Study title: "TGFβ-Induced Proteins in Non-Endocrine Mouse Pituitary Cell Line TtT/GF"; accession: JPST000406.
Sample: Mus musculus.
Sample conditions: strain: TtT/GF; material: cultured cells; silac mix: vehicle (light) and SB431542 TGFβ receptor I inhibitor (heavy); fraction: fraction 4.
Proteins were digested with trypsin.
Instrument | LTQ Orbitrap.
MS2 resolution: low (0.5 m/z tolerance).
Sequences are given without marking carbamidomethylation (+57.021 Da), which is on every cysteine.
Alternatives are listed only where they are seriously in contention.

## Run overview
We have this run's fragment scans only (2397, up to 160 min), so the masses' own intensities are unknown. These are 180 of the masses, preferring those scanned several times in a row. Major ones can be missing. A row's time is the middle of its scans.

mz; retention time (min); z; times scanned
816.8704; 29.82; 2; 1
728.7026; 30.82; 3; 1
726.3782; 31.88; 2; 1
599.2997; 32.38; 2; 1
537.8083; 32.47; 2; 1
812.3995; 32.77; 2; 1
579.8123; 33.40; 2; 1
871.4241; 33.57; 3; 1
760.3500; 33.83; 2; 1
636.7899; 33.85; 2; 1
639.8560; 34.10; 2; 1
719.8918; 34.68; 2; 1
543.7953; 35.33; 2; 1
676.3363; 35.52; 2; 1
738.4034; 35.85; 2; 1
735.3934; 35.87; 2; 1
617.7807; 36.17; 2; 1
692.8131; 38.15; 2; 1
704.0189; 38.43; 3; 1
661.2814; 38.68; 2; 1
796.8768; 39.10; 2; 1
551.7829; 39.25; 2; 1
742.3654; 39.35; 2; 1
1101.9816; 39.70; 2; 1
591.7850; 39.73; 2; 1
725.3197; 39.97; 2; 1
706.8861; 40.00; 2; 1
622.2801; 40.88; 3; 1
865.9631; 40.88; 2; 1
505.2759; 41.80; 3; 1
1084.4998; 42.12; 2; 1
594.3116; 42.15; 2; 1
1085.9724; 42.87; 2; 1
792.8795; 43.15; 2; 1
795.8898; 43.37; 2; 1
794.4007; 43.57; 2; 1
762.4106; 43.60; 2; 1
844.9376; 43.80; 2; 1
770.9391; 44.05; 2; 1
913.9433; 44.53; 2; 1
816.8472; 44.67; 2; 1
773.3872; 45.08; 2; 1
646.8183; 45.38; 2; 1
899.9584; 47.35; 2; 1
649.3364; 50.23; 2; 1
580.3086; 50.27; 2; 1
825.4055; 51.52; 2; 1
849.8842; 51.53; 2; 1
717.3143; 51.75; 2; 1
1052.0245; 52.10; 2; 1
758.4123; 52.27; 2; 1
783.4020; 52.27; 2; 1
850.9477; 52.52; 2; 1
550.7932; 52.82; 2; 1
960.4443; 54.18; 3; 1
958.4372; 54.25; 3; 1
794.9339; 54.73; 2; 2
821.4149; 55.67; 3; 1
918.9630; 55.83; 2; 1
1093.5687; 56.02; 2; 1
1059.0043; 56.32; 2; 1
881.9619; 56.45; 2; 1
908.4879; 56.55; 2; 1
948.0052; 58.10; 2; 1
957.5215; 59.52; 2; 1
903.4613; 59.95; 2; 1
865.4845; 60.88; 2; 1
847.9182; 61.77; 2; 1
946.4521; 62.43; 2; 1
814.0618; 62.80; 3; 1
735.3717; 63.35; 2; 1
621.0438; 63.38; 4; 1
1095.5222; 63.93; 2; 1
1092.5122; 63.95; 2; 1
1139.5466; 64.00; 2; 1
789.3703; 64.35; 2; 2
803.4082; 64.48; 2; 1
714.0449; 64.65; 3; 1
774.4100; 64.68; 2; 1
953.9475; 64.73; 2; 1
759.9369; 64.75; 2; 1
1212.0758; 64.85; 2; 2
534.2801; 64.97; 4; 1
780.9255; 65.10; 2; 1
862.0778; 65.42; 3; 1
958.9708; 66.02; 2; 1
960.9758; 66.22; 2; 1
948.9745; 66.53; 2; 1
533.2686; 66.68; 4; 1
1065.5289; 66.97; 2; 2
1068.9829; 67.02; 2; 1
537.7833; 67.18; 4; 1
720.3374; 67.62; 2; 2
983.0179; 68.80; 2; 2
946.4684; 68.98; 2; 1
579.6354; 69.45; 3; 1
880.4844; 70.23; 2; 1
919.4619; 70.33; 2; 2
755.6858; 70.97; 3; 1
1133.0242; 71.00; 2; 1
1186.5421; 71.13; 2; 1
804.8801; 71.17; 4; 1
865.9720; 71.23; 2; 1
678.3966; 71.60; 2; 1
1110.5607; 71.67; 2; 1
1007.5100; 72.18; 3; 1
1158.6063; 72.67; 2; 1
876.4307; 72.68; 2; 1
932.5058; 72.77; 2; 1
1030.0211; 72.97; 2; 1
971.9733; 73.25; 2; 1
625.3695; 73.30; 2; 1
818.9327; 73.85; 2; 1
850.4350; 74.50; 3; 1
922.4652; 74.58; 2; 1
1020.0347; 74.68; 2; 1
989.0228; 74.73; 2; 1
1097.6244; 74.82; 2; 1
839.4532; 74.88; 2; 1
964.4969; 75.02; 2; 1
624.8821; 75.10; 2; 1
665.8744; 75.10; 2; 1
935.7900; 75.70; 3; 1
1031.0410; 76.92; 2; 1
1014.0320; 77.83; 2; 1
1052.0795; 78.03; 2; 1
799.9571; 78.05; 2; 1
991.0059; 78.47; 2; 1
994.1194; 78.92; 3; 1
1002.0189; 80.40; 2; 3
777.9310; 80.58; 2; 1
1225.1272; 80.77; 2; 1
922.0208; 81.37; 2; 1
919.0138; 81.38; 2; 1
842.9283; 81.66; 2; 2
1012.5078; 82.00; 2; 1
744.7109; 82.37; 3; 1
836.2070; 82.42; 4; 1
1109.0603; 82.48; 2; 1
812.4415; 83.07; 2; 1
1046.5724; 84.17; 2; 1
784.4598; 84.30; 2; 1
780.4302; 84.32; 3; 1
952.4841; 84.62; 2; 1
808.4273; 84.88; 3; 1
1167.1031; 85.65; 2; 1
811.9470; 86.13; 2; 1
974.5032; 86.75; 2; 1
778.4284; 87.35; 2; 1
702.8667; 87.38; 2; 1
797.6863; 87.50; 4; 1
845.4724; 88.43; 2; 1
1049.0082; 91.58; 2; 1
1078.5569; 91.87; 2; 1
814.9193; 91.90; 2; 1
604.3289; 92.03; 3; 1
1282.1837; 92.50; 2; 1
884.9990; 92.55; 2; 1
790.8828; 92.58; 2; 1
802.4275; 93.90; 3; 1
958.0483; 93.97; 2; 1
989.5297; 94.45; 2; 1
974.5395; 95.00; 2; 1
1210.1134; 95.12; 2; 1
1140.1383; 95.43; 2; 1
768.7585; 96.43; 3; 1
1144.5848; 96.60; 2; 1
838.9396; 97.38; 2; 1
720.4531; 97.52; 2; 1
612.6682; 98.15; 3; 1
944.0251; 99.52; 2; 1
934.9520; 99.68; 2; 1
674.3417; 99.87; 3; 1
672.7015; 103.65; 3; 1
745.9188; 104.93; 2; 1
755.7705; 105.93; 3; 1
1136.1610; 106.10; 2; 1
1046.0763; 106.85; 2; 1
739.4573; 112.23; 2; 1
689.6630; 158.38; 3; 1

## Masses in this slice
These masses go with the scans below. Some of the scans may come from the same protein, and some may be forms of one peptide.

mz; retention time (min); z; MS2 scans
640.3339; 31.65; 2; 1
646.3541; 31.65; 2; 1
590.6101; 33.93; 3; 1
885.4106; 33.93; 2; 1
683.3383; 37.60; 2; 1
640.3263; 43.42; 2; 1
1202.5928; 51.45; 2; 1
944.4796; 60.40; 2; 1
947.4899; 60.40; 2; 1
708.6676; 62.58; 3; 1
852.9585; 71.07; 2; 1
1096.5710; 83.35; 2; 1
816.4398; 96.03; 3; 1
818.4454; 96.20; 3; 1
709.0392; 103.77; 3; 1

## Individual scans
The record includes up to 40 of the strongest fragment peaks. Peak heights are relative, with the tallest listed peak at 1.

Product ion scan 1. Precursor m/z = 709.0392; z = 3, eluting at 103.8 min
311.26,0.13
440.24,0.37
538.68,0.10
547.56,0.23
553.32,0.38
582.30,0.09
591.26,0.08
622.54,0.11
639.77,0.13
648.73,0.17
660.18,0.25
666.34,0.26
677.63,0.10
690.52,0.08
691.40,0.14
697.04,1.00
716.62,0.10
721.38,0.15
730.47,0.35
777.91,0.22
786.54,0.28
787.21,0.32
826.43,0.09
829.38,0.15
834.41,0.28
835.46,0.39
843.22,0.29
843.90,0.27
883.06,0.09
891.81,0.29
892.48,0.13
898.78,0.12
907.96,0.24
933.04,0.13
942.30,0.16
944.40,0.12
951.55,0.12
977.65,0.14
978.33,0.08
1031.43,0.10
Assigned peaks: y3 311.26, y4 440.24, y5 553.32, b12-H2O(2+) 582.30, b12(2+) 591.26, b13-H2O(2+) 639.77, b13(2+) 648.73, y6 666.34, b14-H2O(2+) 721.38, b14(2+) 730.47, b15-H2O(2+) 777.91, b15(2+) 787.21, y7 829.38, b16-H2O(2+) 834.41, y15(2+) 835.46, b16(2+) 843.90, y16(2+) 891.81, b17(2+) 907.96, y8 944.40, b18(2+) 951.55, y9 1031.43
Top hit: AGTLIMALHDASDYLLESAK[+6.0201], probability 99%
Source protein: Ceramide synthase 2 (Cers2, Q924Z4)

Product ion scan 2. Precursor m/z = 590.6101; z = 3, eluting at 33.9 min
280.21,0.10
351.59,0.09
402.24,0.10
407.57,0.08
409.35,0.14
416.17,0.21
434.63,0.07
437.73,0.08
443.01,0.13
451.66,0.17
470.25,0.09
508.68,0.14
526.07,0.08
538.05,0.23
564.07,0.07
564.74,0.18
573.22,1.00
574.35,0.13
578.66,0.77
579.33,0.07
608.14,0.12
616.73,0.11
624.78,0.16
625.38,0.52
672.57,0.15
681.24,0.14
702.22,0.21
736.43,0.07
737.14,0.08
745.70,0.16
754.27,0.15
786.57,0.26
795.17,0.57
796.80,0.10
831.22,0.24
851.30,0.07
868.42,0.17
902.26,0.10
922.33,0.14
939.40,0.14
Assigned peaks: y2 280.21, b6(2+) 351.59, y3 409.35, b7(2+) 416.17, y7(2+) 434.63, b8(2+) 451.66, y8(2+) 470.25, b9(2+) 508.68, y4 538.05, b10-H2O(2+) 564.07, b10(2+) 573.22, b11(2+) 616.73, y5 625.38, b12(2+) 681.24, b6 702.22, y6-H2O 736.43, b13(2+) 745.70, y6 754.27, b14(2+) 795.17, b7 831.22, y7-NH3 851.30, y7 868.42, b8 902.26, y8 939.40
Top hit: SHYSNIEANESEEVR[+6.0201], probability 99%
Source protein: Calpain small subunit 1 (Capns1, O88456)

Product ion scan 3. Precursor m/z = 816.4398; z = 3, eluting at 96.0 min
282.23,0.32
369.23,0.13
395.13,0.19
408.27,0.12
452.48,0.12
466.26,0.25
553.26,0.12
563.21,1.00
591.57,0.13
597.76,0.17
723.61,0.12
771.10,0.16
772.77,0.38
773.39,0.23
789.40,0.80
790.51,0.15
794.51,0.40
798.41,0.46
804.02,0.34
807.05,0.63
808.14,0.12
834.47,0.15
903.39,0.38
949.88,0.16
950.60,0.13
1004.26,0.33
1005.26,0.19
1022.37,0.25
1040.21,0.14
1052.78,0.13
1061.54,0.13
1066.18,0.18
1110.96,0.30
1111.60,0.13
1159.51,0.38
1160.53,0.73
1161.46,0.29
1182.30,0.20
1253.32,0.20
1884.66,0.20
Assigned peaks: y5(2+) 282.23, y3 369.23, y7(2+) 395.13, y8(2+) 452.48, y4 466.26, b6 553.26, y5 563.21, b13(2+) 591.57, y10(2+) 597.76, y7-H2O 771.10, b16(2+) 772.77, y7 789.40, y7 iso1 790.51, y8 903.39, y19(2+) 1004.26, b11-H2O 1022.37, b11 or b21(2+) 1040.21, y9 1066.18, y22(2+) 1110.96, b13 1182.30, b14 1253.32, b19 1884.66
Top hit: ILGGVISAISEAAAQYNPEPPPPR, probability 99%
Source protein: Calpain small subunit 1 (Capns1, O88456)

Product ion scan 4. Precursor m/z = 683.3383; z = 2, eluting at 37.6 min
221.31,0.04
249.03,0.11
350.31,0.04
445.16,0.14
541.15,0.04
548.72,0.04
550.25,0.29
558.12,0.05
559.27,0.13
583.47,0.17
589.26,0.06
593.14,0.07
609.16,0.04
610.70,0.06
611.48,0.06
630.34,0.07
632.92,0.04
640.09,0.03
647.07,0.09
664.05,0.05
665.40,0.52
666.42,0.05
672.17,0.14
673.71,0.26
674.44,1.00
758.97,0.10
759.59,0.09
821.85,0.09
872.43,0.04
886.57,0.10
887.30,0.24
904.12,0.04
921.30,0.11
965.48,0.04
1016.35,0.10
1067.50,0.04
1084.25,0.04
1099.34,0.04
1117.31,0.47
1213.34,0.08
Assigned peaks: b2 249.03, y3 445.16, y4-NH3 541.15, y9-H2O(2+) 550.25, y4 558.12, y9(2+) 559.27, b5-H2O 589.26, y10(2+) 632.92, y5 672.17, parent-H2O(2+) 674.44, y6 758.97, y7 887.30, b8-NH3 904.12, b8 921.30, y8 1016.35, b9-NH3 1067.50, b9 1084.25, y9-H2O 1099.34, y9 1117.31, b10 1213.34
Top hit: TFTEQSNIYEK[+6.0201], probability 99%
Source protein: Dystonin (Dst, Q91ZU6)

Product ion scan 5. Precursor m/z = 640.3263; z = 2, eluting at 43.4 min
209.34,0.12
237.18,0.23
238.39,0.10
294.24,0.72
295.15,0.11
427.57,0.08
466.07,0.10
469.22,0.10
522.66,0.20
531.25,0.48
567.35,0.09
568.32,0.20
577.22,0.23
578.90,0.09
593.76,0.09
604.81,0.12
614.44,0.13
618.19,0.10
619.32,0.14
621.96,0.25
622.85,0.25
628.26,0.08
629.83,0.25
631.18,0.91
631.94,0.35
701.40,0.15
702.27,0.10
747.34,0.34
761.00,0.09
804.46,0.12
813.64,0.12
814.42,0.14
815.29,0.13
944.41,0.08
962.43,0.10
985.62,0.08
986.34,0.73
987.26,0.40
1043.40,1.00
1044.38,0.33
Assigned peaks: b2 237.18, y2 294.24, b4 466.07, parent-H2O(2+) 631.18, y5 701.40, y6 814.42, b8 986.34, b8 iso1 987.26, y8 1043.40, y8 iso1 1044.38
Top hit: HVNDLYEDLR[+6.0201], probability 50%
Source protein: Dystonin (Dst, Q91ZU6), if the peptide is right

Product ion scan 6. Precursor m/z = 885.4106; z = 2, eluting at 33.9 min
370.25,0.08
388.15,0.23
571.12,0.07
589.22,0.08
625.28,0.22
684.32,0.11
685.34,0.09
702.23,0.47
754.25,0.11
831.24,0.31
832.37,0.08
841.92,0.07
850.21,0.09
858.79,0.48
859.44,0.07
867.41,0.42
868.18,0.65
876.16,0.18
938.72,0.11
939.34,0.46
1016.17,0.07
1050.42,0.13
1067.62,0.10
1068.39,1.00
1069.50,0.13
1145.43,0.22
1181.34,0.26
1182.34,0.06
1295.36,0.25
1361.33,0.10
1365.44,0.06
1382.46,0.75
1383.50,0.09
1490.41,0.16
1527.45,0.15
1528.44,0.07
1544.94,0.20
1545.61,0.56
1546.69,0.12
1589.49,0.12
Same neutral mass as scan 2, at another charge and at about the same time. Recurring here: scan 2's b6, b7, y5, y6, y7 and y8.
Assigned peaks: b3-H2O 370.25, b3 388.15, b5-H2O 571.12, b5 589.22, y5 625.28, b6-H2O 684.32, b6 702.23, y6 754.25, b7 831.24, b7 iso1 832.37, y14(2+) 841.92, y7-H2O 850.21, y7 868.18, parent-H2O(2+) 876.16, y8 939.34, b9 1016.17, y9-H2O 1050.42, y9 1068.39, y9 iso1 1069.50, b10 1145.43, y10 1181.34, y10 iso1 1182.34, y11 1295.36, b12 1361.33, y12-NH3 1365.44, y12 1382.46, y12 iso1 1383.50, b13 1490.41, y13-H2O 1527.45, y13-H2O iso1 1528.44, y13 1545.61, y13 iso1 1546.69, b14 1589.49
Top hit: SHYSNIEANESEEVR[+6.0201], probability 99%
Source protein: Calpain small subunit 1 (Capns1, O88456)

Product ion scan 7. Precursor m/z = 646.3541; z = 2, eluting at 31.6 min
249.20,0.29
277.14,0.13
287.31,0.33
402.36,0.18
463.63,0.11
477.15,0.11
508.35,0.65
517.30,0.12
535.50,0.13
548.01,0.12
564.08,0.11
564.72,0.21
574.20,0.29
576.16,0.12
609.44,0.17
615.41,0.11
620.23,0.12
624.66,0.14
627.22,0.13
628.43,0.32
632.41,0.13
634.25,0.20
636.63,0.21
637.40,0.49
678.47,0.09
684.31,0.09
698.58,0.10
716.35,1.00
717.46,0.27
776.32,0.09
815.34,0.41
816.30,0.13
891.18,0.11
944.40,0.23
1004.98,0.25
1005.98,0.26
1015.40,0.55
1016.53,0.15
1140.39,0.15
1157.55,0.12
Assigned peaks: a2 249.20, b2 277.14, y2 287.31, y3 402.36, b4 477.15, y10(2+) 508.35, y4 517.30, y11(2+) 564.72, y5 574.20, b5 576.16, y6-H2O 627.22, parent-H2O(2+) 637.40, y7 716.35, y7 iso1 717.46, y8 815.34, y8 iso1 816.30, y9 944.40, y10 1015.40, y10 iso1 1016.53
Top hit: YLAEVAAGDDK[+6.0201]K[+6.0201], probability 99%
Source protein: 14-3-3 protein zeta/delta (Ywhaz, P63101)

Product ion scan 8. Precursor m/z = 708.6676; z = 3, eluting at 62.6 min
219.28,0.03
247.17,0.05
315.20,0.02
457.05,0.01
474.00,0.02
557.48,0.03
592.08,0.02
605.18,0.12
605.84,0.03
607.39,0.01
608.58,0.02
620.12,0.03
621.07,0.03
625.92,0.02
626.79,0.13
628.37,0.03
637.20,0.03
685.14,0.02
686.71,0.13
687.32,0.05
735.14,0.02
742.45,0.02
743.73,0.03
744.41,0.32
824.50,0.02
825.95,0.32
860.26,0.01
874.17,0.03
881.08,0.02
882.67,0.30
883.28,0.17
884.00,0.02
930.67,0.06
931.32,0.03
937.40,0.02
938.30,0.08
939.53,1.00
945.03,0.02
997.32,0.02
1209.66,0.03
Assigned peaks: a2 219.28, b2 247.17, y10(2+) 605.18, y15(3+) 626.79, b5 637.20, y11(2+) 686.71, y12(2+) 744.41, y6 824.50, y13(2+) 825.95, y14(2+) 882.67, y15-H2O(2+) 930.67, y15(2+) 939.53, y10 1209.66
Top hit: FVINYDYPNSSEDYVHR[+6.0201], probability 90%
Source protein: Probable ATP-dependent RNA helicase DDX17 (Ddx17, Q501J6)

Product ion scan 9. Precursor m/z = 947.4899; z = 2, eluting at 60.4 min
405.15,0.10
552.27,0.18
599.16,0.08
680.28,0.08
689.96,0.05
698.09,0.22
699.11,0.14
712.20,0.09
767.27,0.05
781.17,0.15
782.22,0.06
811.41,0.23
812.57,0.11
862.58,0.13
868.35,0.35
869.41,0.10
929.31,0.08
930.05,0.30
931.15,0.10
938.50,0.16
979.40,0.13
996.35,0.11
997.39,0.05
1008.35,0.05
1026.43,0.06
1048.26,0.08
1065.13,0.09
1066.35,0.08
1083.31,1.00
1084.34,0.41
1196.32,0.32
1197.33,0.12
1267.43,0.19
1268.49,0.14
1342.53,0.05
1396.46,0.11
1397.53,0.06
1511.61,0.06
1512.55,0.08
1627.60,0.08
Assigned peaks: y3 405.15, y4 552.27, a6 599.16, y5 or b7-H2O 680.28, y12-H2O(2+) 689.96, b7 698.09, y6 781.17, y6 iso1 782.22, b8 811.41, b8 iso1 812.57, y15(2+) or b16-H2O(2+) 862.58, y7 868.35, y7 iso1 869.41, parent-H2O(2+) 938.50, y8-NH3 979.40, y8 996.35, y8 iso1 997.39, b10-H2O 1008.35, b10 1026.43, y9 1083.31, y9 iso1 1084.34, y10 1196.32, y10 iso1 1197.33, y11 1267.43, y11 iso1 1268.49, b13 1342.53, y12 1396.46, y12 iso1 1397.53, y13 1511.61
Top hit: AVVLDEAISQSTQFHDK[+6.0201], probability 99%
Source protein: Dystonin (Dst, Q91ZU6)

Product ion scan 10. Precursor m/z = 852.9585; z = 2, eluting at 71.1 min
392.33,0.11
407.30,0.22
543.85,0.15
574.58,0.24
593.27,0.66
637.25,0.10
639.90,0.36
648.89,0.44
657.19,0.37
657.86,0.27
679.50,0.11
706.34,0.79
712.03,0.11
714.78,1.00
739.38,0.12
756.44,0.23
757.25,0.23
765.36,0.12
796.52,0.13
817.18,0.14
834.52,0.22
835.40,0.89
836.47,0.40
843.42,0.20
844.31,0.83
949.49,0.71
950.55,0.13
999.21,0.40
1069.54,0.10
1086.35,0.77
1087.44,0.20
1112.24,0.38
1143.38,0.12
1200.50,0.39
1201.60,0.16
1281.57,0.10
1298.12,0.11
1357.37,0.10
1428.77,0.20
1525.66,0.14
Assigned peaks: b3 392.33, y3 407.30, y9(2+) 543.85, y5 593.27, y11(2+) 657.19, y6 706.34, y12(2+) 714.78, b6-NH3 739.38, b6 756.44, y13(2+) 796.52, y7 835.40, y7 iso1 836.47, y8 949.49, y8 iso1 950.55, b8 999.21, y9-NH3 1069.54, y9 1086.35, y9 iso1 1087.44, b9 1112.24, y10 1200.50, y10 iso1 1201.60, b11-NH3 1281.57, y12 1428.77
Top hit: LYDLNHNEIGELIR[+6.0201], probability 99%
Source protein: U5 small nuclear ribonucleoprotein 200 kDa helicase (Snrnp200, Q6P4T2)

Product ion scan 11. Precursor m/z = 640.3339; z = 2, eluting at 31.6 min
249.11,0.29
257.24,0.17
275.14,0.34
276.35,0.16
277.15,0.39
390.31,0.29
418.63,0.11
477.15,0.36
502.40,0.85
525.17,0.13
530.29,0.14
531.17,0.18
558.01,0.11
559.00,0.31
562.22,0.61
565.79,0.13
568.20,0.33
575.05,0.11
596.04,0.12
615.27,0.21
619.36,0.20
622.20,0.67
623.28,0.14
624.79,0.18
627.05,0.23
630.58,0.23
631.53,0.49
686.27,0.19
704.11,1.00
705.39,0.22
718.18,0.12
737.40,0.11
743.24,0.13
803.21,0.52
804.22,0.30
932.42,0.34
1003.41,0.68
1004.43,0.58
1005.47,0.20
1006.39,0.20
Relative to scan 7, the neutral mass is about 12.04 Da lighter. Shared peaks include scan 7's b2 and b4. Moved by the same mass: scan 7's y2 to 275.14, y3 to 390.31, y5 to 562.22, y7 to 704.11, y8 to 803.21.
Assigned peaks: a2 249.11, y2 275.14, b2 277.15, y3 390.31, b4 477.15, y10(2+) 502.40, y11(2+) 559.00, y5 562.22, y6-H2O 615.27, parent-H2O(2+) 631.53, y7-H2O 686.27, y7 704.11, b7 718.18, y8 803.21, y8 iso1 804.22, y9 932.42, y10 1003.41
Top hit: YLAEVAAGDDKK, probability 99%
Source protein: 14-3-3 protein zeta/delta (Ywhaz, P63101)

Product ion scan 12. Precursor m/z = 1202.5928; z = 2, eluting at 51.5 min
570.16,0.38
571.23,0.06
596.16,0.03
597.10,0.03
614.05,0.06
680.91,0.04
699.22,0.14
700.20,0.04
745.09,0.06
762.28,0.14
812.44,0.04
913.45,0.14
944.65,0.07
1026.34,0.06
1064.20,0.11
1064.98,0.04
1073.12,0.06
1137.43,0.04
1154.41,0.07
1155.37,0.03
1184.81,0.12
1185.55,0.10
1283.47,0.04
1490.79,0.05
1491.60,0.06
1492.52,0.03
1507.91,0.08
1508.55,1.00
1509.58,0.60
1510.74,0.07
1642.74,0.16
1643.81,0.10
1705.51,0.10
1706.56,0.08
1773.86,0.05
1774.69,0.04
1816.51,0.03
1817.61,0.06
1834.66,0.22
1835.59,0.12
Assigned peaks: y4 570.16, y4 iso1 571.23, b5-NH3 614.05, y5 699.22, y5 iso1 700.20, b6-NH3 745.09, b6 762.28, y6 812.44, y7 913.45, y15(2+) 944.65, y8 1026.34, y17-H2O(2+) 1064.20, y17(2+) 1073.12, y9-NH3 1137.43, y9 1154.41, y9 iso1 1155.37, y10 1283.47, y12-H2O 1490.79, y12 1508.55, y12 iso1 1509.58, y13 1642.74, y13 iso1 1643.81, b14 1705.51, b14 iso1 1706.56, y14 1773.86, y14 iso1 1774.69, b15-NH3 1817.61, b15 1834.66, b15 iso1 1835.59
Top hit: MQQENMK[+6.0201]PQEQLTLEPYER[+6.0201], probability 99%
Source protein: rRNA 2'-O-methyltransferase fibrillarin (Fbl, P35550)

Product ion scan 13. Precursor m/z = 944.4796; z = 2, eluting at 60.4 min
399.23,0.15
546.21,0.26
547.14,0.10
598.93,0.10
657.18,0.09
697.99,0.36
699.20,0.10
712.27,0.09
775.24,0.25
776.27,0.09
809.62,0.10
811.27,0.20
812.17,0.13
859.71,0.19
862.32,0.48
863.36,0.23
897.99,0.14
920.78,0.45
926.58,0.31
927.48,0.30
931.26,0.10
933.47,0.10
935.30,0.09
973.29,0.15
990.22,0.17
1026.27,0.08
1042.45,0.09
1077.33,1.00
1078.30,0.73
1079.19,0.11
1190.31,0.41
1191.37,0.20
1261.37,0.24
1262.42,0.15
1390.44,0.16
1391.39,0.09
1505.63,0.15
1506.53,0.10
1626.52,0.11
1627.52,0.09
Against scan 9, this peptide measures about 6.02 Da lighter. The peaks in common include that scan's b7, b8 and b10. Moved by the same mass: that scan's y3 to 399.23, y4 to 546.21, y6 to 775.24, y7 to 862.32, y8 to 990.22.
Assigned peaks: y3 399.23, y4 546.21, y4 iso1 547.14, y5-NH3 657.18, b7 697.99, y6 775.24, y6 iso1 776.27, y14(2+) 809.62, b8 811.27, b8 iso1 812.17, y15(2+) 859.71, y7 862.32, y7 iso1 863.36, parent-H2O(2+) 935.30, y8-NH3 973.29, y8 990.22, b10 1026.27, y9 1077.33, y9 iso1 1078.30, y10 1190.31, y10 iso1 1191.37, y11 1261.37, y11 iso1 1262.42, y12 1390.44, y12 iso1 1391.39, y13 1505.63, y13 iso1 1506.53, b15 1626.52, b15 iso1 1627.52
Top hit: AVVLDEAISQSTQFHDK, probability 99%
Source protein: Dystonin (Dst, Q91ZU6)

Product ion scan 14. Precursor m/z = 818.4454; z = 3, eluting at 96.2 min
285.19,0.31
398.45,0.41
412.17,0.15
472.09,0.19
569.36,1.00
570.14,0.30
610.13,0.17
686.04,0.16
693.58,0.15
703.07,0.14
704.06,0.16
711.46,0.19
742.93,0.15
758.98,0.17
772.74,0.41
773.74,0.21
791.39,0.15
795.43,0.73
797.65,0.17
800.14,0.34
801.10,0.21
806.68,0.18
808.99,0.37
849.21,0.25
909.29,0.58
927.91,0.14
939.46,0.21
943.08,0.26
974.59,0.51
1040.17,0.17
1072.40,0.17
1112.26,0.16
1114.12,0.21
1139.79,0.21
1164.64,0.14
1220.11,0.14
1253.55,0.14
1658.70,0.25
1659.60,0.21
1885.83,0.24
Against scan 3, this peptide measures about 6.02 Da heavier. The peaks in common include that scan's b14 and b16(2+). Shifted by that mass, divided by the ion's charge: that scan's y4 to 472.09, y5 to 569.36, y5(2+) to 285.19, y7 to 795.43, y7(2+) to 398.45.
Assigned peaks: y5(2+) 285.19, y7(2+) 398.45, a5 412.17, y4 472.09, y5 569.36, b8 711.46, b16(2+) 772.74, y7 795.43, y8 909.29, b19(2+) 943.08, b21(2+) 1040.17, y9 1072.40, y22(2+) 1114.12, b13-H2O 1164.64, b14 1253.55, b17 1658.70, b17 iso1 1659.60
Top hit: ILGGVISAISEAAAQYNPEPPPPR[+6.0201], probability 90%
Source protein: Calpain small subunit 1 (Capns1, O88456)

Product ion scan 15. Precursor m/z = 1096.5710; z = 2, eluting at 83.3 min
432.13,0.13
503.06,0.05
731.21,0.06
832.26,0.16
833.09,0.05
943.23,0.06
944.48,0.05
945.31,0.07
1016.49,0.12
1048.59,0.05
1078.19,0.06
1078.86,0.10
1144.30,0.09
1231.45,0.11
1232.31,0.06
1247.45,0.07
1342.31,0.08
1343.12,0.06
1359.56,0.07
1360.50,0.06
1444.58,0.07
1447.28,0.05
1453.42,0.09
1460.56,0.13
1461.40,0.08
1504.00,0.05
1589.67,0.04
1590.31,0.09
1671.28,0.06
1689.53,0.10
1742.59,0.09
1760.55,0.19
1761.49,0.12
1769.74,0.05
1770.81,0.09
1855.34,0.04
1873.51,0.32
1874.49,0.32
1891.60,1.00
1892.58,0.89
Assigned peaks: y4 432.13, y5 503.06, y7 731.21, y8 832.26, b8-H2O 943.23, y9 945.31, y10 1016.49, b9 1048.59, y11 1144.30, y12 1231.45, y12 iso1 1232.31, b11 1247.45, b12-H2O or y13-NH3 1342.31, y13 1359.56, b13-NH3 1444.58, y14 1460.56, y14 iso1 1461.40, y15 1589.67, b15 1689.53, b16-H2O 1742.59, b16 1760.55, b16 iso1 1761.49, b17 1891.60, b17 iso1 1892.58
Top hit: LQTFLETQSQALTEVAMPGK, probability 99%
Source protein: Dystonin (Dst, Q91ZU6)

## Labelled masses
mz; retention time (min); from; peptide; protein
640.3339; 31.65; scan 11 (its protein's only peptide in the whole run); YLAEVAAGDDKK; Ywhaz (rests on one peptide)
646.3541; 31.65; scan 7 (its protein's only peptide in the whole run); YLAEVAAGDDK[+6.0201]K[+6.0201]; Ywhaz (rests on one peptide)
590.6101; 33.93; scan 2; SHYSNIEANESEEVR[+6.0201]; Capns1
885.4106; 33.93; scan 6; SHYSNIEANESEEVR[+6.0201]; Capns1
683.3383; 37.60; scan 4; TFTEQSNIYEK[+6.0201]; Dst
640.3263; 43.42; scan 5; HVNDLYEDLR[+6.0201] (only a guess); Dst, if the peptide is right
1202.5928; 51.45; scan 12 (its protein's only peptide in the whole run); MQQENMK[+6.0201]PQEQLTLEPYER[+6.0201]; Fbl (rests on one peptide)
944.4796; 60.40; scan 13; AVVLDEAISQSTQFHDK; Dst
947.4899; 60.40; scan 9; AVVLDEAISQSTQFHDK[+6.0201]; Dst
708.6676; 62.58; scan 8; FVINYDYPNSSEDYVHR[+6.0201]; Ddx17
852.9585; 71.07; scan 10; LYDLNHNEIGELIR[+6.0201]; Snrnp200
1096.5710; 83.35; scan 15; LQTFLETQSQALTEVAMPGK; Dst
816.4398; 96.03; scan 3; ILGGVISAISEAAAQYNPEPPPPR; Capns1
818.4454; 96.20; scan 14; ILGGVISAISEAAAQYNPEPPPPR[+6.0201]; Capns1
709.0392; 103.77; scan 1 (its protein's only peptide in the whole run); AGTLIMALHDASDYLLESAK[+6.0201]; Cers2 (rests on one peptide)

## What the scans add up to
- Scans 2, 3, 6 and 14: 2 peptides of Calpain small subunit 1 (Capns1, O88456). These scans cover residues 61-99 of its 268 residues.
- Scans 4, 9, 13 and 15: 3 peptides of Dystonin (Dst, Q91ZU6). These scans cover residues 4209-4228, 4826-4836 and 5859-5875 of its 7393 residues. Scan 5 may belong here too.